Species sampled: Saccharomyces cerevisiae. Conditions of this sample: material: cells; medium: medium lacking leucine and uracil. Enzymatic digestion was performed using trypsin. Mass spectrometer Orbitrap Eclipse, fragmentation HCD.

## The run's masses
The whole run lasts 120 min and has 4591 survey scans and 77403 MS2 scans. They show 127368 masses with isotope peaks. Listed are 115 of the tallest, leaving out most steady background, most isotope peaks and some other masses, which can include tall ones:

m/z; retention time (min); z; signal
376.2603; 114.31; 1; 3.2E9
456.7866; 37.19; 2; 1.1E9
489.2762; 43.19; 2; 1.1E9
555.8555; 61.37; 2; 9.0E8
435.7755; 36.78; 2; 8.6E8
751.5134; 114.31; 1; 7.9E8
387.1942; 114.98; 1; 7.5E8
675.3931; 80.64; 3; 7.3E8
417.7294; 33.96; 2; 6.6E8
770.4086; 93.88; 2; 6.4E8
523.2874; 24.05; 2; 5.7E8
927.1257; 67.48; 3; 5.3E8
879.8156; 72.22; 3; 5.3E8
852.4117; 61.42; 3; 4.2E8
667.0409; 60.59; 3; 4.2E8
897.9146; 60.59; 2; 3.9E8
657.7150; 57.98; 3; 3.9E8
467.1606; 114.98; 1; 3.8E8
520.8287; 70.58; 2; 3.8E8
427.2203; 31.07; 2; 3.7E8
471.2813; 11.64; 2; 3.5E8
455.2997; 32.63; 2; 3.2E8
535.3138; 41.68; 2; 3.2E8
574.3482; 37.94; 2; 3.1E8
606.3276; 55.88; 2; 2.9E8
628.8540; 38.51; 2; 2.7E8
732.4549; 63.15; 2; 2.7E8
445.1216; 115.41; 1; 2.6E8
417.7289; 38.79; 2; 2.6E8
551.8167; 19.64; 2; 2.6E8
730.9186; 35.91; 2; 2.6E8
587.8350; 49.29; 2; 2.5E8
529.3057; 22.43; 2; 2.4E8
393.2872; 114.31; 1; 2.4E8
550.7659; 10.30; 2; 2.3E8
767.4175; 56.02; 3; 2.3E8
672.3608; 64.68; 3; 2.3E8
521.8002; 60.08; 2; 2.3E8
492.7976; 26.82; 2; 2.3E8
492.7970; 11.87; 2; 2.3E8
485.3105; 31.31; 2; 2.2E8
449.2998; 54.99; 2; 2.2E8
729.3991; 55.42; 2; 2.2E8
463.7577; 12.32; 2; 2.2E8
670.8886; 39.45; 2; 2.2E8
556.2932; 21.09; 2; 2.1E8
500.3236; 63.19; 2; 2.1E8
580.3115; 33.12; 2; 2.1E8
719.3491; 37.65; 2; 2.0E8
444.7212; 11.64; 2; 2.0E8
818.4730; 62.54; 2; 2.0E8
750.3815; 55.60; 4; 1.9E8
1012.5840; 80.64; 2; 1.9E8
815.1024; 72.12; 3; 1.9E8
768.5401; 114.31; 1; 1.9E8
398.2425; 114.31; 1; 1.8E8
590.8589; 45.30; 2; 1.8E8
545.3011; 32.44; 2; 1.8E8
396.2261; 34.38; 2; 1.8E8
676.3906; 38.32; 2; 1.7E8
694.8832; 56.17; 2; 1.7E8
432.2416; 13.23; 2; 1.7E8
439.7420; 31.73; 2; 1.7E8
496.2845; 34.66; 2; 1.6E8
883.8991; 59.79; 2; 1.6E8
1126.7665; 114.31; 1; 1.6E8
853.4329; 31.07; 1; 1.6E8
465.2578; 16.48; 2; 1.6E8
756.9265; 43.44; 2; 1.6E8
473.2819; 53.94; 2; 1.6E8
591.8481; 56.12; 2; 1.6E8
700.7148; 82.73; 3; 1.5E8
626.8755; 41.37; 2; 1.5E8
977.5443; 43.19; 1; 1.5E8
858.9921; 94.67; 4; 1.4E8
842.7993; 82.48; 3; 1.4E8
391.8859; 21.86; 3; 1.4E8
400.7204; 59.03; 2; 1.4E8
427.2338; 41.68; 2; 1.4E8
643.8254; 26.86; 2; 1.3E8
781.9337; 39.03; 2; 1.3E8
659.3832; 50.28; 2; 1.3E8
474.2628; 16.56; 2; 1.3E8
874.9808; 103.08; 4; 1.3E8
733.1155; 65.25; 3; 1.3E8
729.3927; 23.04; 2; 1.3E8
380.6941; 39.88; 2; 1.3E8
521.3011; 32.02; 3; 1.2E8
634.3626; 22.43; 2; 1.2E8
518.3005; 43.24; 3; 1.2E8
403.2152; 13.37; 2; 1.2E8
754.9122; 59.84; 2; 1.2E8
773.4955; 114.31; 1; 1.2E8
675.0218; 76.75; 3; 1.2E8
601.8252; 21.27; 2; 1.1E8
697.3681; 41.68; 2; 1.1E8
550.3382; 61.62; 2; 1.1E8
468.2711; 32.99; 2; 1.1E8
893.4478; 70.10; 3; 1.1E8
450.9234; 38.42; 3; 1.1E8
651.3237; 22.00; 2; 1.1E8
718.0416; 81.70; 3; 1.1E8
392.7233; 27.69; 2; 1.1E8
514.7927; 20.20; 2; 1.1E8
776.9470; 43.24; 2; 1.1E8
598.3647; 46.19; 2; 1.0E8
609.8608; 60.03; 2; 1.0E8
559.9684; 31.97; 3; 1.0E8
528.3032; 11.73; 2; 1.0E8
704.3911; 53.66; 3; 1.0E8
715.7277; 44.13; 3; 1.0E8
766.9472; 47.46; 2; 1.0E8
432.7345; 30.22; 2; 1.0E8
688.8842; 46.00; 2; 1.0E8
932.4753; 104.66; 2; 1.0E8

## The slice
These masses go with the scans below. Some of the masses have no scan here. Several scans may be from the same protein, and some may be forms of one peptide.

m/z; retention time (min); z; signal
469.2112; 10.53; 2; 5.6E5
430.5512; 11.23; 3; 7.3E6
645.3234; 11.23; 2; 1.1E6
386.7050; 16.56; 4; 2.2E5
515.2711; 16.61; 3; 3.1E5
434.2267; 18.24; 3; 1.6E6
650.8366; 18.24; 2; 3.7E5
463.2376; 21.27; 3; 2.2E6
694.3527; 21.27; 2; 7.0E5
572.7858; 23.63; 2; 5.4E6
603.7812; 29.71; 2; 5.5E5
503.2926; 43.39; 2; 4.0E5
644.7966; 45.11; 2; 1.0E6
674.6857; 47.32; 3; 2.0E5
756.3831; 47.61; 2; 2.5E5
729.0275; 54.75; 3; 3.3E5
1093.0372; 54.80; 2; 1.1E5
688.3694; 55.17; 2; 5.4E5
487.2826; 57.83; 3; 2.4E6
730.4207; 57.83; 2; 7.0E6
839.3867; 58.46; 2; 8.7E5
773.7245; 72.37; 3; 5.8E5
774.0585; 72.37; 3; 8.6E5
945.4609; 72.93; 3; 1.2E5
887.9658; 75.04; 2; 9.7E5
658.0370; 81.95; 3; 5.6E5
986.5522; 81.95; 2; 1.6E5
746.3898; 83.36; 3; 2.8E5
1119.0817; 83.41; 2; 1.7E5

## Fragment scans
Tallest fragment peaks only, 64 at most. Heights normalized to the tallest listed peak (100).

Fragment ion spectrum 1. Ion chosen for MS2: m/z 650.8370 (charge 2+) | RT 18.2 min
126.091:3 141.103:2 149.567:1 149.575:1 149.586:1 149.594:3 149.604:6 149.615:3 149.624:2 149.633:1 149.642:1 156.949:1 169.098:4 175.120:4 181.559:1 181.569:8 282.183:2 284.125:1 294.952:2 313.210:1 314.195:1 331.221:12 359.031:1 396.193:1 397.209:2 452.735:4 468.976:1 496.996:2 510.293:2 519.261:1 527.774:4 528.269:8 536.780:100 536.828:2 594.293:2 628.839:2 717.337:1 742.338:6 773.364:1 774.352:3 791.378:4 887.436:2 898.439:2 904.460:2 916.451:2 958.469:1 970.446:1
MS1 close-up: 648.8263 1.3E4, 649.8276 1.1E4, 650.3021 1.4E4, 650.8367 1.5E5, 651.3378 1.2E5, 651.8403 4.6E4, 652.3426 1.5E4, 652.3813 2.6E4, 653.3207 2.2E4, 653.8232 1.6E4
Annotation:
| m/z | ion |
|---|---|
| 175.120 | y(1) +R |
| 331.221 | y(2) +R |
| 791.378 | y(8) |
| 396.193 | y(8) 2+ |
| 904.460 | y(9) +L |
| 452.735 | y(9) 2+ |
| 536.780 | y(11) 2+ +PA |
| 594.293 | y(12) 2+ +D |
| 397.209 | b(4) |
| 510.293 | b(5) +L |
| 970.446 | b(11) |
| 313.210 | y(2)-H2O |
| 314.195 | y(2)-NH3 |
| 717.337 | y(7)-NH3 |
| 773.364 | y(8)-H2O |
| 774.352 | y(8)-NH3 |
| 887.436 | y(9)-NH3 |
| 958.469 | y(10)-NH3 |
| 527.774 | y(11)-H2O 2+ |
| 528.269 | y(11)-NH3 2+ |
| 141.103 | internal-PA-CO |
| 169.098 | internal-PA |
| 282.183 | internal-PAL |
| 284.125 | internal-DPA |
Interpretation: LDPALGGGSSDRR (prob. 0.99)

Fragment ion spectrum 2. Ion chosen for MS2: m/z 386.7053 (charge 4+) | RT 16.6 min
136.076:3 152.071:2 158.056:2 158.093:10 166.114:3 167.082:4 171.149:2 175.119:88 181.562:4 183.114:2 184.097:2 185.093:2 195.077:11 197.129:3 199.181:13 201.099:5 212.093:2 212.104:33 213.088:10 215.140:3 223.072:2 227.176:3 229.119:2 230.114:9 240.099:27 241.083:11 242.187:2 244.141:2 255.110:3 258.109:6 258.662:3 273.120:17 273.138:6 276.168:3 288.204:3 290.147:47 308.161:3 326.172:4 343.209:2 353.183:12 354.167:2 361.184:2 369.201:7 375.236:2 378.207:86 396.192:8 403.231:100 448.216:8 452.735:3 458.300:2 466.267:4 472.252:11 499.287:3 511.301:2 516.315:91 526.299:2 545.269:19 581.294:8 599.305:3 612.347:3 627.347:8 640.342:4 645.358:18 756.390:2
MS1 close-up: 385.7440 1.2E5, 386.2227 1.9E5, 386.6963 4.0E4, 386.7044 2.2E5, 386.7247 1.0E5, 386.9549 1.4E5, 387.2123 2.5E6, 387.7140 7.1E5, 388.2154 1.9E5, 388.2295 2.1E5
Compared with scan 1, the neutral mass is about 243.13 Da heavier. Recurring here: that scan's y(1), y(8) 2+ and y(9) 2+. Shifted by that mass: scan 1's b(4) to 640.342 (b(6) here).
Annotation:
| m/z | ion |
|---|---|
| 175.119 | y(1) +R |
| 166.114 | y(2) 2+ +R |
| 396.192 | y(8) 2+ |
| 452.735 | y(9) 2+ +L |
| 244.141 | b(2) +SR |
| 472.252 | b(4) +LD |
| 640.342 | b(6) +PA |
| 158.093 | y(1)-NH3 |
| 612.347 | a(6) |
Interpretation: SRLDPALGGGSSDRR (prob. 0.90)

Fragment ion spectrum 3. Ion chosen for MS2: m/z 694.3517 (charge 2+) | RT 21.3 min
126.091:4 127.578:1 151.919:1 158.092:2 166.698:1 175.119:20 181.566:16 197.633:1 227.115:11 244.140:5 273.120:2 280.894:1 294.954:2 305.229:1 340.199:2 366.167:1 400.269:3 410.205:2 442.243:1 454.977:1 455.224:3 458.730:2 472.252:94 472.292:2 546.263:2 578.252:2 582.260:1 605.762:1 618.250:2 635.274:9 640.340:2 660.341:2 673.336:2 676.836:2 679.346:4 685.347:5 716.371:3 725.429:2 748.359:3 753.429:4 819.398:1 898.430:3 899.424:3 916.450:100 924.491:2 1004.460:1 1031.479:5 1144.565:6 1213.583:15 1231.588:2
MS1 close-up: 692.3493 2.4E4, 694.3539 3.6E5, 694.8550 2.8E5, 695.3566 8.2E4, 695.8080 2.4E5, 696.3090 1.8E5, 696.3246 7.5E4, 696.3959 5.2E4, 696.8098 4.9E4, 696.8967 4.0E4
Against scan 2, the neutral mass is about 156.10 Da lighter. Shared peaks include scan 2's b(2), b(4), b(6) and y(1).
Annotation:
| m/z | ion |
|---|---|
| 175.119 | y(1) +R |
| 578.252 | y(6) |
| 635.274 | y(7) +G |
| 748.359 | y(8) +L |
| 819.398 | y(9) +A |
| 410.205 | y(9) 2+ |
| 916.450 | y(10) +P |
| 458.730 | y(10) 2+ |
| 1031.479 | y(11) +D |
| 1144.565 | y(12) +L |
| 244.140 | b(2) +SR |
| 472.252 | b(4) +LD |
| 640.340 | b(6) +PA |
| 753.429 | b(7) +L |
| 924.491 | b(10) +GGG |
| 1213.583 | b(13) +SSD |
| 158.092 | y(1)-NH3 |
| 273.120 | y(2)-NH3 |
| 618.250 | y(7)-NH3 |
| 366.167 | y(8)-NH3 2+ |
| 898.430 | y(10)-H2O |
| 899.424 | y(10)-NH3 |
| 227.115 | b(2)-NH3 |
| 340.199 | b(3)-NH3 |
| 455.224 | b(4)-NH3 |
| 725.429 | a(7) |
| 685.347 | prec-H2O 2+ |
Interpretation: SRLDPALGGGSSDR (prob. 0.99)

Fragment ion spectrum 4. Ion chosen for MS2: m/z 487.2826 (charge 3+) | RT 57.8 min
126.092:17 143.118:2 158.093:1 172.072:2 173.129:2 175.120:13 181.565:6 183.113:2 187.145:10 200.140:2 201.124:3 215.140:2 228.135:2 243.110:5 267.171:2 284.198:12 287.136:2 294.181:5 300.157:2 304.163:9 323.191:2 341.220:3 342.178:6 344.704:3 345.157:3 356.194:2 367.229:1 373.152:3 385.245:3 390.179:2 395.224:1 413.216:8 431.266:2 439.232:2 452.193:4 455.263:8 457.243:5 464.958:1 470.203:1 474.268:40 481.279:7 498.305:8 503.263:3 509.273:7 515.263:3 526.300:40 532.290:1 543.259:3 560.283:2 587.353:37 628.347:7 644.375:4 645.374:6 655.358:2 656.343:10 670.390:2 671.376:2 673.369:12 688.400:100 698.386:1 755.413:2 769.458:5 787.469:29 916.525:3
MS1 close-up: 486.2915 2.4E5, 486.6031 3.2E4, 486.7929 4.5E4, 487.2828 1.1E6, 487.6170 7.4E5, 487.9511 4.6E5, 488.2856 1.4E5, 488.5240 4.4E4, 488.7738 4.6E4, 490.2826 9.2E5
Annotation:
| m/z | ion |
|---|---|
| 175.120 | y(1) +R |
| 304.163 | y(2) +E |
| 474.268 | y(3) +K[Acetyl] |
| 587.353 | y(4) +L |
| 294.181 | y(4) 2+ |
| 688.400 | y(5) +T |
| 344.704 | y(5) 2+ |
| 787.469 | y(6) +V |
| 284.198 | b(2) +LK[Acetyl] |
| 341.220 | b(3) +G |
| 455.263 | b(4) +N |
| 228.135 | b(4) 2+ |
| 526.300 | b(5) +A |
| 673.369 | b(6) +F |
| 158.093 | y(1)-NH3 |
| 287.136 | y(2)-NH3 |
| 457.243 | y(3)-NH3 |
| 670.390 | y(5)-H2O |
| 671.376 | y(5)-NH3 |
| 769.458 | y(6)-H2O |
| 916.525 | y(7)-H2O |
| 267.171 | b(2)-NH3 |
| 509.273 | b(5)-NH3 |
| 655.358 | b(6)-H2O |
| 656.343 | b(6)-NH3 |
| 755.413 | b(7)-NH3 |
| 498.305 | a(5) |
| 645.374 | a(6) |
| 481.279 | prec-H2O 3+ |
| 172.072 | internal-GN |
| 173.129 | internal-VT-CO |
| 183.113 | internal-VT-H2O |
| 187.145 | internal-TL-CO |
| 201.124 | internal-VT |
| 215.140 | internal-TL |
| 243.110 | internal-GNA |
| 300.157 | internal-K[Acetyl]E |
| 342.178 | internal-K[Acetyl]GN |
| 385.245 | internal-TLK[Acetyl] |
| 390.179 | internal-GNAF |
| 413.216 | internal-K[Acetyl]GNA |
| 126.092 | imm K(ac)-NH3 |
| 143.118 | imm K(ac) |
Interpretation: LK[Acetyl]GNAFVTLK[Acetyl]ER (prob. 0.85)

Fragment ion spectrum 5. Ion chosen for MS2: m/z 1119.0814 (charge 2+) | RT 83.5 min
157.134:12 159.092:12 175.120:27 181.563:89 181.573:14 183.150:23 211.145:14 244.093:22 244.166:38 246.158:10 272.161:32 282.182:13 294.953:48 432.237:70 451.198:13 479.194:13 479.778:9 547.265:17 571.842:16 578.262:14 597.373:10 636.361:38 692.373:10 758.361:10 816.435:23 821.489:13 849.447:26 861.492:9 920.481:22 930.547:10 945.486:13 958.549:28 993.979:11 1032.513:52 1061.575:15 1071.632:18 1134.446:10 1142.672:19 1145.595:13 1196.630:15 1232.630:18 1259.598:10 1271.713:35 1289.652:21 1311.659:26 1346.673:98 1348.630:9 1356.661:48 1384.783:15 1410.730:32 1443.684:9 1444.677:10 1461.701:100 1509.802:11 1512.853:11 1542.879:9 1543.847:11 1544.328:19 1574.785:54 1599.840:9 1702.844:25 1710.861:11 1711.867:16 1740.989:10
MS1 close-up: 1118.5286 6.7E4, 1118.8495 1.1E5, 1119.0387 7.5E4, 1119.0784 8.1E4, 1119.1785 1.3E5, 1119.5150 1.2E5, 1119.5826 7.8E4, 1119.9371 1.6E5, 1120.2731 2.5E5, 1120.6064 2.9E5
Annotation:
| m/z | ion |
|---|---|
| 175.120 | y(1) +R |
| 849.447 | y(7) |
| 920.481 | y(8) +A |
| 1196.630 | y(10) +YL |
| 1311.659 | y(11) +D |
| 1410.730 | y(12) +V |
| 1509.802 | y(13) +V |
| 1710.861 | y(15) +NS |
| 244.093 | b(2) +NE |
| 1711.867 | y(15) isotope |
Interpretation: NEIK[Acetyl]NSVVDYLAPVEYSVR (prob. 0.90)

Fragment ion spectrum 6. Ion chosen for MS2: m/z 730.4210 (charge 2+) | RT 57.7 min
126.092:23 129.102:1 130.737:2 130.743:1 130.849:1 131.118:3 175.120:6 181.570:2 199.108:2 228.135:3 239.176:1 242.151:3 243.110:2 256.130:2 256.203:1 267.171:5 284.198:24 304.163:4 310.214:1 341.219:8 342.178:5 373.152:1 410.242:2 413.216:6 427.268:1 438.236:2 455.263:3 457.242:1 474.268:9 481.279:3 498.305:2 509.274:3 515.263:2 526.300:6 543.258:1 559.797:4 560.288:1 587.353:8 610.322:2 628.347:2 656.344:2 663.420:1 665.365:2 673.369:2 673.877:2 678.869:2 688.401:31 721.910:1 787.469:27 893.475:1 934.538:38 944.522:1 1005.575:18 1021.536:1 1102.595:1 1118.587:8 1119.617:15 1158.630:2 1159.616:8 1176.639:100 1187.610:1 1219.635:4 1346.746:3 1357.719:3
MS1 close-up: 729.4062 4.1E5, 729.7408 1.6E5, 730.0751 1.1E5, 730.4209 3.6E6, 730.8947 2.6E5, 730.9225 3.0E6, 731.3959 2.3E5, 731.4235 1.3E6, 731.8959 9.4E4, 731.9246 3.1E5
Same neutral mass as scan 4, at another charge and at about the same time. The peaks in common include that scan's b(5), b(6), y(1), y(2), y(3), y(4), y(5) and y(6).
Annotation:
| m/z | ion |
|---|---|
| 175.120 | y(1) +R |
| 304.163 | y(2) +E |
| 474.268 | y(3) +K[Acetyl] |
| 587.353 | y(4) +L |
| 688.401 | y(5) +T |
| 787.469 | y(6) +V |
| 934.538 | y(7) +F |
| 1005.575 | y(8) +A |
| 1119.617 | y(9) +N |
| 1176.639 | y(10) +G |
| 1346.746 | y(11) +K[Acetyl] |
| 673.877 | y(11) 2+ |
| 284.198 | b(2) +LK[Acetyl] |
| 341.219 | b(3) +G |
| 455.263 | b(4) +N |
| 526.300 | b(5) +A |
| 673.369 | b(6) +F |
| 457.242 | y(3)-NH3 |
| 1102.595 | y(9)-NH3 |
| 1158.630 | y(10)-H2O |
| 1159.616 | y(10)-NH3 |
| 665.365 | y(11)-NH3 2+ |
| 267.171 | b(2)-NH3 |
| 438.236 | b(4)-NH3 |
| 509.274 | b(5)-NH3 |
| 656.344 | b(6)-NH3 |
| 256.203 | a(2) |
| 427.268 | a(4) |
| 498.305 | a(5) |
| 721.910 | prec-NH3 2+ |
| 228.135 | internal-K[Acetyl]G |
| 243.110 | internal-GNA |
| 342.178 | internal-K[Acetyl]GN |
| 413.216 | internal-K[Acetyl]GNA |
| 126.092 | imm K(ac)-NH3 |
Interpretation: LK[Acetyl]GNAFVTLK[Acetyl]ER (prob. 0.90)

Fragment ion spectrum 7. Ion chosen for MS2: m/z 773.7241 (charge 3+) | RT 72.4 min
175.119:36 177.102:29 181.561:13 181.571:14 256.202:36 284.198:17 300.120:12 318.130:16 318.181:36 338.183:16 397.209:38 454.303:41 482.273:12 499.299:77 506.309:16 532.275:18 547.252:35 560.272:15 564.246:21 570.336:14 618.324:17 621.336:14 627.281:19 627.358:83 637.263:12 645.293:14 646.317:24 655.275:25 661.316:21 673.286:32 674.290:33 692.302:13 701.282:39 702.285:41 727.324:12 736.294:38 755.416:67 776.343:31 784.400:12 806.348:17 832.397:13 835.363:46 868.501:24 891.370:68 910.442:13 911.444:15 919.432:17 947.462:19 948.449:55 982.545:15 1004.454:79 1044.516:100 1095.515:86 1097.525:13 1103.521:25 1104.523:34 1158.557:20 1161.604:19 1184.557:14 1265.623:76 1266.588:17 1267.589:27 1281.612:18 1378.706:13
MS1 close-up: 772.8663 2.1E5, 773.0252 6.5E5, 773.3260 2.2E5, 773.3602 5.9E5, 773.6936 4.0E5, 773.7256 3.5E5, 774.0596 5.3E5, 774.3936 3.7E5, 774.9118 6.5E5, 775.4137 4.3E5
Annotation:
| m/z | ion |
|---|---|
| 175.119 | y(1) +R |
| 499.299 | y(4) +PIN |
| 570.336 | y(5) +A |
| 627.358 | y(6) +G |
| 755.416 | y(7) +Q |
| 868.501 | y(8) +L |
| 982.545 | y(9) +N |
| 318.181 | b(2) +FK[Acetyl] |
| 547.252 | b(4) +ND |
| 646.317 | b(5) +V |
| 947.462 | b(8) +PFG |
| 482.273 | y(4)-NH3 |
| 618.324 | a(5) |
| 564.246 | internal-PFGFD |
| 692.302 | internal-PFGFDQ |
Interpretation: FK[Acetyl]NDVPFGFDQNLQGAPINR (prob. 0.95)

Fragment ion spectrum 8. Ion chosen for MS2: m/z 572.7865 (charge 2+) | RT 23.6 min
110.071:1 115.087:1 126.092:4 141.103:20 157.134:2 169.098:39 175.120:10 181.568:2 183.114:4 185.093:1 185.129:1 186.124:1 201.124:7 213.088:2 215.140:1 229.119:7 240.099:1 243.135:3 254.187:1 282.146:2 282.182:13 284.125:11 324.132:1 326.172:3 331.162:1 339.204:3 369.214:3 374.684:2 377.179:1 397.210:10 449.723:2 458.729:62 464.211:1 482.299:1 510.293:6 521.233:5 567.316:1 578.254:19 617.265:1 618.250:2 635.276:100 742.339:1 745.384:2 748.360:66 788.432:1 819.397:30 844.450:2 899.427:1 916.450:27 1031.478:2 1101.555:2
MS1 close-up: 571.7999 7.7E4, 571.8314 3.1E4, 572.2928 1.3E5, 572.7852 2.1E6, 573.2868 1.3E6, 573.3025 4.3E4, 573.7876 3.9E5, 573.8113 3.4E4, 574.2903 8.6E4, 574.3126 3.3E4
Compared with scan 1, the neutral mass is about 156.10 Da lighter. The peaks in common include that scan's b(4), b(5) and y(1). Moved by the same mass, divided by the ion's charge: scan 1's y(8) to 635.276 (y(7) here), y(9) to 748.360 (y(8) here), y(9) 2+ to 374.684 (y(8) 2+ here), y(11) 2+ to 458.729 (y(10) 2+ here).
Annotation:
| m/z | ion |
|---|---|
| 175.120 | y(1) +R |
| 377.179 | y(3) +SD |
| 464.211 | y(4) +S |
| 521.233 | y(5) +G |
| 578.254 | y(6) +G |
| 635.276 | y(7) +G |
| 748.360 | y(8) +L |
| 374.684 | y(8) 2+ |
| 819.397 | y(9) +A |
| 916.450 | y(10) +P |
| 458.729 | y(10) 2+ |
| 1031.478 | y(11) +D |
| 229.119 | b(2) +LD |
| 326.172 | b(3) +P |
| 397.210 | b(4) +A |
| 510.293 | b(5) +L |
| 567.316 | b(6) +G |
| 617.265 | y(7)-H2O |
| 618.250 | y(7)-NH3 |
| 899.427 | y(10)-NH3 |
| 449.723 | y(10)-H2O 2+ |
| 201.124 | a(2) |
| 369.214 | a(4) |
| 482.299 | a(5) |
| 141.103 | internal-PA-CO |
| 157.134 | internal-AL-CO |
| 169.098 | internal-PA |
| 185.093 | internal-DP-CO |
| 185.129 | internal-AL |
| 213.088 | internal-DP |
| 282.182 | internal-PAL |
| 284.125 | internal-DPA |
| 339.204 | internal-PALG |
Interpretation: LDPALGGGSSDR (prob. 0.99)

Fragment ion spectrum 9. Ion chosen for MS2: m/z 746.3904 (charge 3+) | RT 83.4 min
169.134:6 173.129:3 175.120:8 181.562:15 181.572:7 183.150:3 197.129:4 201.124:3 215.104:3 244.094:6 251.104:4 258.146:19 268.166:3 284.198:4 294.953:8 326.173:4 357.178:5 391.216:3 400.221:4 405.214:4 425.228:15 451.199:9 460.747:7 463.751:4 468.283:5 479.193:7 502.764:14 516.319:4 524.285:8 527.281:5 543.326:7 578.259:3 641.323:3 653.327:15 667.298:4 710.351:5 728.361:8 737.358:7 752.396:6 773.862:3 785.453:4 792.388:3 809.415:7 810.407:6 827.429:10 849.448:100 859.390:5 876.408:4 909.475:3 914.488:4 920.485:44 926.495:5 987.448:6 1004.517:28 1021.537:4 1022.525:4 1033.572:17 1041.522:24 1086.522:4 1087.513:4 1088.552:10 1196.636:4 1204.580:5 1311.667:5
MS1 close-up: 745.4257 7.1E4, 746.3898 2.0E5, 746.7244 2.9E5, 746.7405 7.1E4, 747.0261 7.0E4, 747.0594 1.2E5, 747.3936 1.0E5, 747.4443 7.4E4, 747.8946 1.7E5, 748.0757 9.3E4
Same neutral mass as scan 5, at another charge and at about the same time. Recurring here: that scan's b(2), y(1), y(7), y(8), y(10) and y(11).
Annotation:
| m/z | ion |
|---|---|
| 175.120 | y(1) +R |
| 524.285 | y(4) +YSV |
| 653.327 | y(5) +E |
| 752.396 | y(6) +V |
| 849.448 | y(7) +P |
| 425.228 | y(7) 2+ |
| 920.485 | y(8) +A |
| 460.747 | y(8) 2+ |
| 1033.572 | y(9) +L |
| 1196.636 | y(10) +Y |
| 1311.667 | y(11) +D |
| 244.094 | b(2) +NE |
| 357.178 | b(3) +I |
| 527.281 | b(4) +K[Acetyl] |
| 641.323 | b(5) +N |
| 728.361 | b(6) +S |
| 827.429 | b(7) +V |
| 926.495 | b(8) +V |
| 463.751 | b(8) 2+ |
| 1041.522 | b(9) +D |
| 1204.580 | b(10) +Y |
| 710.351 | b(6)-H2O |
| 809.415 | b(7)-H2O |
| 810.407 | b(7)-NH3 |
| 405.214 | b(7)-H2O 2+ |
| 909.475 | b(8)-NH3 |
| 169.134 | internal-PV-CO |
| 197.129 | internal-PV |
| 215.104 | internal-VD |
| 251.104 | internal-YS |
| 268.166 | internal-APV |
| 284.198 | internal-IK[Acetyl] |
| 326.173 | internal-PVE |
| 400.221 | internal-NSVV |
Interpretation: NEIK[Acetyl]NSVVDYLAPVEYSVR (prob. 0.99)

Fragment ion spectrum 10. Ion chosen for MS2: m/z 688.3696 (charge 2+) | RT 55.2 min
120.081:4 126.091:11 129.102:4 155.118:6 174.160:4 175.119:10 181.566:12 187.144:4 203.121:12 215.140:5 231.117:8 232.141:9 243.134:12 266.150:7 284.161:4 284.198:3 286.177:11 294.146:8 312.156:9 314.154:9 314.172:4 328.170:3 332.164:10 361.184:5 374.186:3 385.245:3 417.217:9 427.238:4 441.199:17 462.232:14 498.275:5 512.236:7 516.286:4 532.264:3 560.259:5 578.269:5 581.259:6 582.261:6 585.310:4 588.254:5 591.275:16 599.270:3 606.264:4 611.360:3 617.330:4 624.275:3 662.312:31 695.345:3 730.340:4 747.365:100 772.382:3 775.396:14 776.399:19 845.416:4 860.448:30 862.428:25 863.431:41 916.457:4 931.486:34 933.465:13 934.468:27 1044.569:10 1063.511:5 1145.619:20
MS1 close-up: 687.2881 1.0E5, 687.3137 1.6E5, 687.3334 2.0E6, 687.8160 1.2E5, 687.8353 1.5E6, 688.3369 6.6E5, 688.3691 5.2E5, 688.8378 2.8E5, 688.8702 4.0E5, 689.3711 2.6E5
Annotation:
| m/z | ion |
|---|---|
| 175.119 | y(1) +R |
| 462.232 | y(4) +ESA |
| 747.365 | y(7) +PTS |
| 374.186 | y(7) 2+ |
| 860.448 | y(8) +L |
| 931.486 | y(9) +A |
| 1044.569 | y(10) +L |
| 1145.619 | y(11) +T |
| 231.117 | b(2) +VM |
| 332.164 | b(3) +T |
| 516.286 | b(5) +LA |
| 730.340 | y(7)-NH3 |
| 314.154 | b(3)-H2O |
| 427.238 | b(4)-H2O |
| 498.275 | b(5)-H2O |
| 611.360 | b(6)-H2O |
| 203.121 | a(2) |
| 187.144 | internal-TL-CO |
| 215.140 | internal-TL |
| 286.177 | internal-TLA |
| 417.217 | internal-MTLA |
Interpretation: VMTLALPTSESAR (prob. 0.99)

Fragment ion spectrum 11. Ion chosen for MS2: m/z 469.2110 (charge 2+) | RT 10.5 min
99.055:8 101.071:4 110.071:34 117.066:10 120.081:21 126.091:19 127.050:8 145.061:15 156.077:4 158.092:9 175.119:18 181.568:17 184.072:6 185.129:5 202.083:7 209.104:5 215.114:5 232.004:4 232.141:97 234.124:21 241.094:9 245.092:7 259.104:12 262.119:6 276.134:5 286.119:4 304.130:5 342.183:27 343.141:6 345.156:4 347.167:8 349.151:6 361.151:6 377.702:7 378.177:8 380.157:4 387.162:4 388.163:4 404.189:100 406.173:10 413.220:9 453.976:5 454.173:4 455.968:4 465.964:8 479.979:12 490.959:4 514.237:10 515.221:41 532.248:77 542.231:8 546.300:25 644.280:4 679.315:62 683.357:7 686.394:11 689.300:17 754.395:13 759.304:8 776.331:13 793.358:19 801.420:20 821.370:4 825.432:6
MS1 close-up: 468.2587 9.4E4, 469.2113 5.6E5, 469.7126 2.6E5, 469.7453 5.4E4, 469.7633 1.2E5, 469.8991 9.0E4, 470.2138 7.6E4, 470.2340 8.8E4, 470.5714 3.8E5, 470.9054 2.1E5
Annotation:
| m/z | ion |
|---|---|
| 175.119 | y(1) +R |
| 232.141 | y(2) +G |
| 347.167 | y(3) +D |
| 404.189 | y(4) +G |
| 532.248 | y(5) +Q |
| 679.315 | y(6) +F |
| 793.358 | y(7) +N |
| 145.061 | b(2) +GS |
| 259.104 | b(3) +N |
| 406.173 | b(4) +F |
| 158.092 | y(1)-NH3 |
| 215.114 | y(2)-NH3 |
| 387.162 | y(4)-NH3 |
| 514.237 | y(5)-H2O |
| 515.221 | y(5)-NH3 |
| 776.331 | y(7)-NH3 |
| 127.050 | b(2)-H2O |
| 241.094 | b(3)-H2O |
| 388.163 | b(4)-H2O |
| 117.066 | a(2) |
| 378.177 | a(4) |
| 184.072 | internal-SN-H2O |
| 202.083 | internal-SN |
| 234.124 | internal-NF-CO |
| 262.119 | internal-NF |
| 276.134 | internal-FQ |
| 349.151 | internal-SNF |
| 101.071 | imm Q |
| 120.081 | imm F |
Interpretation: GSNFQGDGR (prob. 0.99)

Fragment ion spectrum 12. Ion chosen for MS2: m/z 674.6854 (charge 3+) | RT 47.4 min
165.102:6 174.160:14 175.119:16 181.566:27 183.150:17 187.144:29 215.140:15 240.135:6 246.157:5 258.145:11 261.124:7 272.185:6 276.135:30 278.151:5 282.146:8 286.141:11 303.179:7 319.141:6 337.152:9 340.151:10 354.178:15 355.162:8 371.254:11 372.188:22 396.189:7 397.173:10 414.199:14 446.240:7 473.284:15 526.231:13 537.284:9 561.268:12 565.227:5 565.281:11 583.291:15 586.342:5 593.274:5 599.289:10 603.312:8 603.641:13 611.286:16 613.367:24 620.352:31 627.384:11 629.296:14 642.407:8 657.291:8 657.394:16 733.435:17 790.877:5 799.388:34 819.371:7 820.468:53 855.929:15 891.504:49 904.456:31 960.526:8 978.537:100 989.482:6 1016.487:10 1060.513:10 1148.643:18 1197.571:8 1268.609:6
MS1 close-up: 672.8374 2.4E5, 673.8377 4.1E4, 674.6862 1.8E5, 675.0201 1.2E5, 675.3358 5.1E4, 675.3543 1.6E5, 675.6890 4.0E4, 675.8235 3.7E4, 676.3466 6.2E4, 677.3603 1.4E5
Annotation:
| m/z | ion |
|---|---|
| 175.119 | y(1) +R |
| 819.371 | y(7) |
| 989.482 | y(8) +K[Acetyl] |
| 1060.513 | y(9) +A |
| 1197.571 | y(10) +H |
| 599.289 | y(10) 2+ |
| 1268.609 | y(11) +A |
| 799.388 | y(14) 2+ +SEL |
| 855.929 | y(15) 2+ +L |
| 904.456 | y(16) 2+ +P |
| 215.140 | b(2) +TI |
| 790.877 | y(14)-NH3 2+ |
| 187.144 | a(2) |
Interpretation: TIPLSELAHAK[Acetyl]NNSNNTR (prob. 0.99)

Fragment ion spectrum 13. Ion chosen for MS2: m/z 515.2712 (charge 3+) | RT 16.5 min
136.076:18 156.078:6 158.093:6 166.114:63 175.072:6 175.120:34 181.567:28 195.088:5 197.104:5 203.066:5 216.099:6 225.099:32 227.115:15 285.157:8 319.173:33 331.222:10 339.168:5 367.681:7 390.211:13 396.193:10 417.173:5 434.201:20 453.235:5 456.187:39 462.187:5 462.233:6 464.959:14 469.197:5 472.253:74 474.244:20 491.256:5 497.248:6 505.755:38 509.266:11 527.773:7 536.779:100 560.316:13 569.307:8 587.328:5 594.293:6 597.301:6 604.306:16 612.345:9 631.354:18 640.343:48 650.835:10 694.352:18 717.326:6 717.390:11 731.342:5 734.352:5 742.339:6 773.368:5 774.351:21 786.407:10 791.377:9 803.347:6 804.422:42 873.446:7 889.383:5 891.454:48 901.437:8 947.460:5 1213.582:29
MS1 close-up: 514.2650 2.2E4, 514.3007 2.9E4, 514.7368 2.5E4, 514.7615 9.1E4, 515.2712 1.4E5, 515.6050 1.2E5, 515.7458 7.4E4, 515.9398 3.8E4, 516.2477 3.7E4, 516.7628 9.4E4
Same neutral mass as scan 2, at another charge and at about the same time. Shared peaks include that scan's b(4), b(6), y(1), y(2) 2+ and y(8) 2+.
Annotation:
| m/z | ion |
|---|---|
| 175.120 | y(1) +R |
| 331.222 | y(2) +R |
| 166.114 | y(2) 2+ |
| 339.168 | y(6) 2+ |
| 734.352 | y(7) +G |
| 367.681 | y(7) 2+ |
| 791.377 | y(8) +G |
| 396.193 | y(8) 2+ |
| 536.779 | y(11) 2+ +PAL |
| 594.293 | y(12) 2+ +D |
| 650.835 | y(13) 2+ +L |
| 472.253 | b(4) |
| 569.307 | b(5) +P |
| 285.157 | b(5) 2+ |
| 640.343 | b(6) +A |
| 1213.582 | b(13) |
| 158.093 | y(1)-NH3 |
| 717.326 | y(7)-NH3 |
| 773.368 | y(8)-H2O |
| 774.351 | y(8)-NH3 |
| 527.773 | y(11)-H2O 2+ |
| 227.115 | b(2)-NH3 |
| 612.345 | a(6) |
| 509.266 | prec-H2O 3+ |
| 175.072 | internal-SS |
| 203.066 | internal-SD |
Interpretation: SRLDPALGGGSSDRR (prob. 0.99)

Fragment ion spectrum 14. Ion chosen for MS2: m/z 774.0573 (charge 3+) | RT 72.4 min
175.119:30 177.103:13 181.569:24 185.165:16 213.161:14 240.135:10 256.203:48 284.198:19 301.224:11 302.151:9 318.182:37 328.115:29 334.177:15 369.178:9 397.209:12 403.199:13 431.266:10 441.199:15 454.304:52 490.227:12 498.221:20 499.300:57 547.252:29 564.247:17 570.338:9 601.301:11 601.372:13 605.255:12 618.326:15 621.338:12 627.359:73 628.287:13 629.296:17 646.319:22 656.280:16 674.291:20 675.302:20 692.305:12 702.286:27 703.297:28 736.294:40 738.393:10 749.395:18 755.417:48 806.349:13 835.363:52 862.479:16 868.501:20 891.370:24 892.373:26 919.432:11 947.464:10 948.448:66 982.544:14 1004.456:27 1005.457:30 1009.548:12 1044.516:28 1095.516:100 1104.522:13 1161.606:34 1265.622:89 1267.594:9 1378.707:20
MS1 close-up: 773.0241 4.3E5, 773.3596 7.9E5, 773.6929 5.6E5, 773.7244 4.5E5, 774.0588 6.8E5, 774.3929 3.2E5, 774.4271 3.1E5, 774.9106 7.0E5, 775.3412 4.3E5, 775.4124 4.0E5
Annotation:
| m/z | ion |
|---|---|
| 175.119 | y(1) +R |
| 499.300 | y(4) +PIN |
| 570.338 | y(5) +A |
| 627.359 | y(6) +G |
| 755.417 | y(7) +Q |
| 868.501 | y(8) +L |
| 982.544 | y(9) +N |
| 738.393 | y(7)-NH3 |
| 302.151 | b(2)-NH3 |
| 564.247 | internal-PFGFD |
| 692.305 | internal-PFGFDQ |
Interpretation: FK[Carbamyl]NDVPFGFDQNLQGAPINR (prob. 0.30) or [Carbamyl]-FKNDVPFGFDQNLQGAPINR (prob. 0.05)
Positional isomers that this scan does not fully resolve.

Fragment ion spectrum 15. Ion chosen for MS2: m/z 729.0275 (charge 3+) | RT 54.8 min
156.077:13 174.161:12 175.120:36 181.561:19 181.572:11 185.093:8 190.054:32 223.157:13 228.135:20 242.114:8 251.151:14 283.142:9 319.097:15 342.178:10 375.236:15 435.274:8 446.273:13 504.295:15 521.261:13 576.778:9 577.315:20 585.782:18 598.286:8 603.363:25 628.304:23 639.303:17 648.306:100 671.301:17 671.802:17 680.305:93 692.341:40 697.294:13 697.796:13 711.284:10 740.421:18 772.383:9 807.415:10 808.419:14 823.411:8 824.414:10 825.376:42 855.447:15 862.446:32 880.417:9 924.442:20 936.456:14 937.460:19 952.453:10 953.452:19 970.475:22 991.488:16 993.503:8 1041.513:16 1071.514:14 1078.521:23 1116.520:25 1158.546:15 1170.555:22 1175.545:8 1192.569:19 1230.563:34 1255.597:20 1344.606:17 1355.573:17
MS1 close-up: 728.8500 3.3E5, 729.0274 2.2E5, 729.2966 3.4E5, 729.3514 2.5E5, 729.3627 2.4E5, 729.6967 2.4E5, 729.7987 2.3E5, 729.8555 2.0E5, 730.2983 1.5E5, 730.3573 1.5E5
Annotation:
| m/z | ion |
|---|---|
| 175.120 | y(1) +R |
| 375.236 | y(3) +SL |
| 446.273 | y(4) +A |
| 577.315 | y(5) +M |
| 692.341 | y(6) +D |
| 862.446 | y(7) +K[Acetyl] |
| 991.488 | y(8) +E |
| 1078.521 | y(9) +S |
| 1192.569 | y(10) +N |
| 242.114 | b(3) +GPS |
| 598.286 | b(6) +INE |
| 880.417 | b(9) +PAN |
| 993.503 | b(10) +L |
| 1175.545 | y(10)-NH3 |
| 283.142 | internal-PAN |
| 342.178 | internal-NLN |
Interpretation: GPSINEPANLNSEK[Acetyl]DMASLR (prob. 0.99)

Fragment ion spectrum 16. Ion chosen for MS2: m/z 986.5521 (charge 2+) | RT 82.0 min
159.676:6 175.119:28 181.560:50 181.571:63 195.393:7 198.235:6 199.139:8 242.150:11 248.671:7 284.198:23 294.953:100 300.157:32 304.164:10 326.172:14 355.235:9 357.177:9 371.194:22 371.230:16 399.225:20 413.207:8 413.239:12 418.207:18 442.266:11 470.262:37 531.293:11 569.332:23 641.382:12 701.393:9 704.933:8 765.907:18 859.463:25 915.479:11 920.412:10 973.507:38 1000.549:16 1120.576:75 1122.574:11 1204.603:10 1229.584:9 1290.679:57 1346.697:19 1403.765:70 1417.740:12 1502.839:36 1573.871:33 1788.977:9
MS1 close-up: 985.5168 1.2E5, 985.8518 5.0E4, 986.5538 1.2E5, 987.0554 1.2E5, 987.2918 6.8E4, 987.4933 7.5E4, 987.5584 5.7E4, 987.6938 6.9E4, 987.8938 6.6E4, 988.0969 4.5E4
Annotation:
| m/z | ion |
|---|---|
| 175.119 | y(1) +R |
| 304.164 | y(2) +E |
| 418.207 | y(3) +N |
| 531.293 | y(4) +L |
| 701.393 | y(5) +K[Acetyl] |
| 859.463 | y(7) +GT |
| 973.507 | y(8) +N |
| 1120.576 | y(9) +F |
| 1290.679 | y(10) +K[Acetyl] |
| 1403.765 | y(11) +L |
| 1502.839 | y(12) +V |
| 1573.871 | y(13) +A |
| 300.157 | b(3) +ADL |
| 399.225 | b(4) +V |
| 470.262 | b(5) +A |
| 569.332 | b(6) +V |
| 371.230 | a(4) |
| 442.266 | a(5) |
| 284.198 | internal-LK[Acetyl] |
| 357.177 | internal-LNE |
Interpretation: ADLVAVLK[Acetyl]FNGTK[Acetyl]LNER (prob. 0.90)

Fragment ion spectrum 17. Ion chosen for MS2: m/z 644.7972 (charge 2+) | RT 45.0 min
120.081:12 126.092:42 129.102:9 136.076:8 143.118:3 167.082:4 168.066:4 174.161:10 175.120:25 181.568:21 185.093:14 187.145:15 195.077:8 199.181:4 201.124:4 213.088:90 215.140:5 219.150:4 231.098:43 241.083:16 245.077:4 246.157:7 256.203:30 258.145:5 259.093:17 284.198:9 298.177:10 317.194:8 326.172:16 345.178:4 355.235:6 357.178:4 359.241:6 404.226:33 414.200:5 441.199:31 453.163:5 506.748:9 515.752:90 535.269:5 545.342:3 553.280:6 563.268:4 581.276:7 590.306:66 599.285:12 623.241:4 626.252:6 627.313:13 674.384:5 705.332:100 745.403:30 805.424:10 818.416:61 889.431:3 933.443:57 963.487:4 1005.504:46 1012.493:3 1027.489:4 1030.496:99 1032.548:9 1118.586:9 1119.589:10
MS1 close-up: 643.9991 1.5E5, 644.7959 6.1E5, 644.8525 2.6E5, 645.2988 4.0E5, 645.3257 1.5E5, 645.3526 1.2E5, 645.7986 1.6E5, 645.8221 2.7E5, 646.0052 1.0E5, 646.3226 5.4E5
Annotation:
| m/z | ion |
|---|---|
| 175.120 | y(1) +R |
| 246.157 | y(2) +A |
| 317.194 | y(3) +A |
| 404.226 | y(4) +S |
| 590.306 | y(5) +W |
| 705.332 | y(6) +D |
| 818.416 | y(7) +I |
| 933.443 | y(8) +D |
| 1030.496 | y(9) +P |
| 515.752 | y(9) 2+ |
| 259.093 | b(2) +EE |
| 1012.493 | y(9)-H2O |
| 506.748 | y(9)-H2O 2+ |
| 241.083 | b(2)-H2O |
| 453.163 | b(4)-H2O |
| 231.098 | a(2) |
| 185.093 | internal-PD-CO |
| 213.088 | internal-PD |
| 326.172 | internal-PDI |
| 441.199 | internal-PDID |
Interpretation: EEPDIDWSAAR (prob. 0.99)

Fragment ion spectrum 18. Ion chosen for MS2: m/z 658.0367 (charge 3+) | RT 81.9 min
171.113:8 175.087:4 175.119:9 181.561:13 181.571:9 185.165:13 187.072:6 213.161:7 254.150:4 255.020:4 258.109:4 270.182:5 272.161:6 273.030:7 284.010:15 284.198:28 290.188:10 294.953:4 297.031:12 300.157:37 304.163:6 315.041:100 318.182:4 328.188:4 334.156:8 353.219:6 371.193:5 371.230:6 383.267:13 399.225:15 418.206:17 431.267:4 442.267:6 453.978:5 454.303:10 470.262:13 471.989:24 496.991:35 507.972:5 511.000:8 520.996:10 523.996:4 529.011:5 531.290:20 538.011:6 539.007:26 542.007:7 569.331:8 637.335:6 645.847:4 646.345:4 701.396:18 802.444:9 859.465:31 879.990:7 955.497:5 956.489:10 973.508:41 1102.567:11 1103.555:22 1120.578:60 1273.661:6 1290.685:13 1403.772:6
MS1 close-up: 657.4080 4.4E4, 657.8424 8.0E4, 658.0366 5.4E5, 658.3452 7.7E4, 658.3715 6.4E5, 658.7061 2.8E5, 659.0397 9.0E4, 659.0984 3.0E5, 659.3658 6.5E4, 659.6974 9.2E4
The same neutral mass as scan 16, in a different charge state and at about the same time. Shared peaks include scan 16's y(3), y(4), y(5), y(7), y(8), y(9), y(10) and y(11).
Annotation:
| m/z | ion |
|---|---|
| 175.119 | y(1) +R |
| 304.163 | y(2) +E |
| 418.206 | y(3) +N |
| 531.290 | y(4) +L |
| 701.396 | y(5) +K[Acetyl] |
| 802.444 | y(6) +T |
| 859.465 | y(7) +G |
| 973.508 | y(8) +N |
| 1120.578 | y(9) +F |
| 1290.685 | y(10) +K[Acetyl] |
| 645.847 | y(10) 2+ |
| 1403.772 | y(11) +L |
| 187.072 | b(2) +AD |
| 300.157 | b(3) +L |
| 399.225 | b(4) +V |
| 470.262 | b(5) +A |
| 569.331 | b(6) +V |
| 955.497 | y(8)-H2O |
| 956.489 | y(8)-NH3 |
| 1102.567 | y(9)-H2O |
| 1103.555 | y(9)-NH3 |
| 1273.661 | y(10)-NH3 |
| 637.335 | y(10)-NH3 2+ |
| 272.161 | a(3) |
| 371.230 | a(4) |
| 442.267 | a(5) |
| 171.113 | internal-VA |
| 185.165 | internal-LV-CO |
| 213.161 | internal-LV |
| 270.182 | internal-VAV |
| 284.198 | internal-LK[Acetyl] |
| 290.188 | internal-K[Acetyl]F-CO |
| 318.182 | internal-K[Acetyl]F |
| 328.188 | internal-DLV |
| 383.267 | internal-VLK[Acetyl] |
| 431.267 | internal-LK[Acetyl]F |
| 454.303 | internal-AVLK[Acetyl] |
| 646.345 | y(10) 2+ isotope |
Interpretation: ADLVAVLK[Acetyl]FNGTK[Acetyl]LNER (prob. 0.90)

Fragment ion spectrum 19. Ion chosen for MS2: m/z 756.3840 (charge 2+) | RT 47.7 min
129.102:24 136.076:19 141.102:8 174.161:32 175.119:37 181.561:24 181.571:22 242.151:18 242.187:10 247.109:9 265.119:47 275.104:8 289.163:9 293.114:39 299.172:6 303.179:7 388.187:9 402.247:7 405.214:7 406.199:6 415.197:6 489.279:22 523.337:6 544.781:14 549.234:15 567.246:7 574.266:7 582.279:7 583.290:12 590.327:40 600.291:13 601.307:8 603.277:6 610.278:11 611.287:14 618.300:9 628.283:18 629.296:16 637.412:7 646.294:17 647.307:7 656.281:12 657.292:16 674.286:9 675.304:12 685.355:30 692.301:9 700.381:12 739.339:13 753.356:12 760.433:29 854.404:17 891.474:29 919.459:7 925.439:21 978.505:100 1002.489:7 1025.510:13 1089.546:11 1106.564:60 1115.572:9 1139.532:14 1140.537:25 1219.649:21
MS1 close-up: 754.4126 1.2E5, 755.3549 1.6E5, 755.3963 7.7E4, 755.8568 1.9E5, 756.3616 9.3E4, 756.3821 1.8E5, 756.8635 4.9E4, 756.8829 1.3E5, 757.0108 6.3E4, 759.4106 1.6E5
Annotation:
| m/z | ion |
|---|---|
| 175.119 | y(1) +R |
| 289.163 | y(2) +N |
| 402.247 | y(3) +I |
| 489.279 | y(4) +S |
| 590.327 | y(5) +T |
| 760.433 | y(6) +K[Acetyl] |
| 891.474 | y(7) +M |
| 978.505 | y(8) +S |
| 1106.564 | y(9) +Q |
| 1219.649 | y(10) +L |
| 293.114 | b(2) +EY |
| 406.199 | b(3) +L |
| 1089.546 | y(9)-NH3 |
| 544.781 | y(9)-H2O 2+ |
| 275.104 | b(2)-H2O |
| 388.187 | b(3)-H2O |
| 603.277 | b(5)-H2O |
| 265.119 | a(2) |
| 242.151 | internal-LQ |
| 405.214 | internal-YLQ |
| 136.076 | imm Y |
Interpretation: EYLQSMK[Acetyl]TSINR (prob. 0.99)

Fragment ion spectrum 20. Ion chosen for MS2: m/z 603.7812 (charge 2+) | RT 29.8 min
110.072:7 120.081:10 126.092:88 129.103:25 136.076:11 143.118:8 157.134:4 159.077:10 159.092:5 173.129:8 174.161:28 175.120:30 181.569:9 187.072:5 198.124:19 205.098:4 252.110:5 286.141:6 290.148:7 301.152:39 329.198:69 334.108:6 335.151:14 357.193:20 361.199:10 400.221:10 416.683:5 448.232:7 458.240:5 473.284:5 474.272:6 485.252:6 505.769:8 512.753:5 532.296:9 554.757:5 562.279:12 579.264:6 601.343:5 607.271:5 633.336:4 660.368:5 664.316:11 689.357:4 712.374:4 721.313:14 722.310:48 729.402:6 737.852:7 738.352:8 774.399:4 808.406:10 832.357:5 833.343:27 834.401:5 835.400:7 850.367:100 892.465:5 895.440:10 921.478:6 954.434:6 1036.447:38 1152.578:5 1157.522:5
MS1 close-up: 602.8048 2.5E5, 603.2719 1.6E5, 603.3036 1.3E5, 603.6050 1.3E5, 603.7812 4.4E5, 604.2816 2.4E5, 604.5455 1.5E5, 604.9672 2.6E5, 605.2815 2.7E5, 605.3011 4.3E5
Annotation:
| m/z | ion |
|---|---|
| 175.120 | y(1) +R |
| 335.151 | y(2) +C[Carbamidomethyl] |
| 448.232 | y(3) +I |
| 562.279 | y(4) +N |
| 722.310 | y(5) +C[Carbamidomethyl] |
| 850.367 | y(6) +Q |
| 1036.447 | y(7) +W |
| 357.193 | b(2) +K[Acetyl]W |
| 485.252 | b(3) +Q |
| 833.343 | y(6)-NH3 |
| 143.118 | a(1) |
| 329.198 | a(2) |
| 126.092 | imm K(ac)-NH3 |
| 159.092 | imm W |
Interpretation: K[Acetyl]WQC[Carbamidomethyl]NIC[Carbamidomethyl]R (prob. 0.99)

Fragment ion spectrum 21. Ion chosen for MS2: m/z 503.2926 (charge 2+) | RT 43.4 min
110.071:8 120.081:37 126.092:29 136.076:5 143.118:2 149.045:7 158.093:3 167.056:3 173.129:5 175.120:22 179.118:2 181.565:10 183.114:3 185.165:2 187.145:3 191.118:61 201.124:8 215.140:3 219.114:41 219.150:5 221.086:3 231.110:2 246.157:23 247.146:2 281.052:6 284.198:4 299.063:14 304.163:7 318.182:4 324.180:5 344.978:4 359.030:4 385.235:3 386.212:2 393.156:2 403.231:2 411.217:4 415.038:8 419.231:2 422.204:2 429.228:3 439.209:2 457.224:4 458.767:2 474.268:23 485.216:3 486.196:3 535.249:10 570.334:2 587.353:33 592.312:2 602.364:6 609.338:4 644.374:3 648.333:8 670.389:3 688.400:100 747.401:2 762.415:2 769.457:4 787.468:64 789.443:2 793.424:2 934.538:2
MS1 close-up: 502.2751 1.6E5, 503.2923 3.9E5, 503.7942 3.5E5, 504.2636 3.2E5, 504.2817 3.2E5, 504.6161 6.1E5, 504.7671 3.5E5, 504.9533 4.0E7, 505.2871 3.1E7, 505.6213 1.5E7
Against scan 4, the neutral mass is about 454.26 Da lighter. The peaks in common include that scan's y(1), y(2), y(3), y(4), y(5) and y(6). Moved by the same mass: scan 4's b(6) to 219.114 (b(2) here).
Annotation:
| m/z | ion |
|---|---|
| 175.120 | y(1) +R |
| 304.163 | y(2) +E |
| 474.268 | y(3) +K[Acetyl] |
| 587.353 | y(4) +L |
| 688.400 | y(5) +T |
| 787.468 | y(6) +V |
| 934.538 | y(7) +F |
| 219.114 | b(2) +AF |
| 318.182 | b(3) +V |
| 419.231 | b(4) +T |
| 158.093 | y(1)-NH3 |
| 670.389 | y(5)-H2O |
| 769.457 | y(6)-H2O |
| 385.235 | y(6)-H2O 2+ |
| 458.767 | y(7)-H2O 2+ |
| 191.118 | a(2) |
| 173.129 | internal-VT-CO |
| 183.114 | internal-VT-H2O |
| 187.145 | internal-TL-CO |
| 201.124 | internal-VT |
| 215.140 | internal-TL |
| 219.150 | internal-FV-CO |
| 247.146 | internal-FV |
| 284.198 | internal-LK[Acetyl] |
| 120.081 | imm F |
| 126.092 | imm K(ac)-NH3 |
| 143.118 | imm K(ac) |
Interpretation: AFVTLK[Acetyl]ER (prob. 0.99)

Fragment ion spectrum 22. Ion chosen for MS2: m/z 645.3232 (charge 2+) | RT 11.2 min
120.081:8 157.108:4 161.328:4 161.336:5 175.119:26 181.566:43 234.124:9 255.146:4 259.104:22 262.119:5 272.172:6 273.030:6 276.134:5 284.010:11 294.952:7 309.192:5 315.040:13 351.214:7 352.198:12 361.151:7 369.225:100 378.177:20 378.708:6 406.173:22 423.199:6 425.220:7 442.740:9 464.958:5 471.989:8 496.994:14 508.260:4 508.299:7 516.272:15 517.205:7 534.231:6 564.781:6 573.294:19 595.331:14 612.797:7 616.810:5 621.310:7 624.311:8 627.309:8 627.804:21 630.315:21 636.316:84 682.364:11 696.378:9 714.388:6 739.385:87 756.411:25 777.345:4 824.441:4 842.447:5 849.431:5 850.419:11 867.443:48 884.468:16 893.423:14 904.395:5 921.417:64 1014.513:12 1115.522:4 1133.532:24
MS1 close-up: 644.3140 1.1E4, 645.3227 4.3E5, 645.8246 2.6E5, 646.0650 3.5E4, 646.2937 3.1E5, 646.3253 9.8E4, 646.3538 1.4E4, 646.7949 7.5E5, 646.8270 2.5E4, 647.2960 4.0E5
Annotation:
| m/z | ion |
|---|---|
| 175.119 | y(1) +R |
| 272.172 | y(2) +P |
| 369.225 | y(3) +P |
| 756.411 | y(7) |
| 378.708 | y(7) 2+ |
| 884.468 | y(8) +Q |
| 442.740 | y(8) 2+ |
| 516.272 | y(9) 2+ +F |
| 573.294 | y(10) 2+ +N |
| 616.810 | y(11) 2+ +S |
| 259.104 | b(3) +GSN |
| 406.173 | b(4) +F |
| 534.231 | b(5) +Q |
| 921.417 | b(9) |
| 1115.522 | b(11) +PP |
| 157.108 | y(1)-H2O |
| 255.146 | y(2)-NH3 |
| 351.214 | y(3)-H2O |
| 352.198 | y(3)-NH3 |
| 508.299 | y(4)-NH3 |
| 595.331 | y(5)-NH3 |
| 682.364 | y(6)-NH3 |
| 739.385 | y(7)-NH3 |
| 867.443 | y(8)-NH3 |
| 1014.513 | y(9)-NH3 |
| 564.781 | y(10)-NH3 2+ |
| 517.205 | b(5)-NH3 |
| 904.395 | b(9)-NH3 |
| 378.177 | a(4) |
| 893.423 | a(9) |
| 636.316 | prec-H2O 2+ |
| 234.124 | internal-NF-CO |
| 262.119 | internal-NF |
| 276.134 | internal-FQ |
| 120.081 | imm F |
Interpretation: GSNFQGSSRPPR (prob. 0.99)

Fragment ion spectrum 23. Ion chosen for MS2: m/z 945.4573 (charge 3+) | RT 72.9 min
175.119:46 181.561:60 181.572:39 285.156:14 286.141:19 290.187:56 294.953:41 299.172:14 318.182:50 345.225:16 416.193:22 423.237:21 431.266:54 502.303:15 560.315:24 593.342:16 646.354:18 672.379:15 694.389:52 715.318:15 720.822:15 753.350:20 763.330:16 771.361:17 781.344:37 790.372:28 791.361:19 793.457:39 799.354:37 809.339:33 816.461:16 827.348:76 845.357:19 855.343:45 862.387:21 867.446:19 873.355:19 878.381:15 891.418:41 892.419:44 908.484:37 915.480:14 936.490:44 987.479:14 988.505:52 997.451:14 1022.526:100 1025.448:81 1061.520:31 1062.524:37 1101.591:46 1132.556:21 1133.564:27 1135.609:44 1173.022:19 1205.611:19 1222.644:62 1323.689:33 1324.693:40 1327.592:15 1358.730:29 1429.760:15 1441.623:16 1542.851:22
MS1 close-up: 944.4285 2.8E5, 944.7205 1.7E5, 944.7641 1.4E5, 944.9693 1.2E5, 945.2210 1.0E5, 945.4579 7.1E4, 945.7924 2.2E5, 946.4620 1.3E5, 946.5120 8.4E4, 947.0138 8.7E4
Annotation:
| m/z | ion |
|---|---|
| 175.119 | y(1) +R |
| 423.237 | y(3) +FT |
| 593.342 | y(4) +K[Acetyl] |
| 694.389 | y(5) +T |
| 793.457 | y(6) +V |
| 908.484 | y(7) +D |
| 1022.526 | y(8) +N |
| 1135.609 | y(9) +L |
| 1222.644 | y(10) +S |
| 1323.689 | y(11) +T |
| 715.318 | b(7) |
| 862.387 | b(8) +F |
| 1025.448 | b(9) +Y |
| 720.822 | b(13) 2+ |
| 1205.611 | y(10)-NH3 |
| 845.357 | b(8)-NH3 |
| 997.451 | a(9) |
| 416.193 | internal-PGFN |
| 1324.693 | y(11) isotope |
Interpretation: FSGGQTHFYPGFNATSLNDVTK[Acetyl]FTR (prob. 0.99)

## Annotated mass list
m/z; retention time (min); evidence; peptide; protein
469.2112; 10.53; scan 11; GSNFQGDGR; TIF3
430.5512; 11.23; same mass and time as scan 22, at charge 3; GSNFQGSSRPPR; TIF3
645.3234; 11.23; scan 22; GSNFQGSSRPPR; TIF3
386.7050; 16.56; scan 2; SRLDPALGGGSSDRR; TIF3
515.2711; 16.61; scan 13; SRLDPALGGGSSDRR; TIF3
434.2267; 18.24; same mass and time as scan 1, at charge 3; LDPALGGGSSDRR; TIF3
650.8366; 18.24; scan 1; LDPALGGGSSDRR; TIF3
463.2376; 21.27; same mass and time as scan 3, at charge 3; SRLDPALGGGSSDR; TIF3
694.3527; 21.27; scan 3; SRLDPALGGGSSDR; TIF3
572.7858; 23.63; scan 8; LDPALGGGSSDR; TIF3
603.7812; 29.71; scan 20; K[Acetyl]WQC[Carbamidomethyl]NIC[Carbamidomethyl]R; SFB2
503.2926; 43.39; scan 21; AFVTLK[Acetyl]ER; TIF3
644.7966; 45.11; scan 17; EEPDIDWSAAR; TIF3
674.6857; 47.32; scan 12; TIPLSELAHAK[Acetyl]NNSNNTR; TIF3
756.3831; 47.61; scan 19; EYLQSMK[Acetyl]TSINR; SFB2
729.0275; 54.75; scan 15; GPSINEPANLNSEK[Acetyl]DMASLR; SFB2
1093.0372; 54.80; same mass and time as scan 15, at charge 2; GPSINEPANLNSEK[Acetyl]DMASLR; SFB2
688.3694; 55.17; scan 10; VMTLALPTSESAR; SFB2
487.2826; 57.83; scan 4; LK[Acetyl]GNAFVTLK[Acetyl]ER; TIF3
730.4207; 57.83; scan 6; LK[Acetyl]GNAFVTLK[Acetyl]ER; TIF3
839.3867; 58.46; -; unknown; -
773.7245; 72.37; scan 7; FK[Acetyl]NDVPFGFDQNLQGAPINR; SFB2
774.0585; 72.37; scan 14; FK[Carbamyl]NDVPFGFDQNLQGAPINR (only a guess); SFB2, if the peptide is right
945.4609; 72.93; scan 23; FSGGQTHFYPGFNATSLNDVTK[Acetyl]FTR; SFB2
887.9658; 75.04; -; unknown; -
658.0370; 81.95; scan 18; ADLVAVLK[Acetyl]FNGTK[Acetyl]LNER; TIF3
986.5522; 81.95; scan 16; ADLVAVLK[Acetyl]FNGTK[Acetyl]LNER; TIF3
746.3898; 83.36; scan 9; NEIK[Acetyl]NSVVDYLAPVEYSVR; SFB2
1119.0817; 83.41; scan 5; NEIK[Acetyl]NSVVDYLAPVEYSVR; SFB2

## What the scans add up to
- Scans 1, 2, 3, 4, 6, 8, 11, 12, 13, 16, 17, 18, 21 and 22: 11 peptides of Eukaryotic translation initiation factor 4B (TIF3, P34167). These scans cover residues 47-64, 76-90, 146-174, 198-206, 241-252 and 282-292 of its 436 residues.
- Scans 5, 7, 9, 10, 15, 19, 20 and 23: 7 peptides of SED5-binding protein 2 (SFB2, P53953). These scans cover residues 183-210, 214-232, 474-498, 584-596, 826-845 and 865-876 of its 876 residues. Scan 14 may belong here too.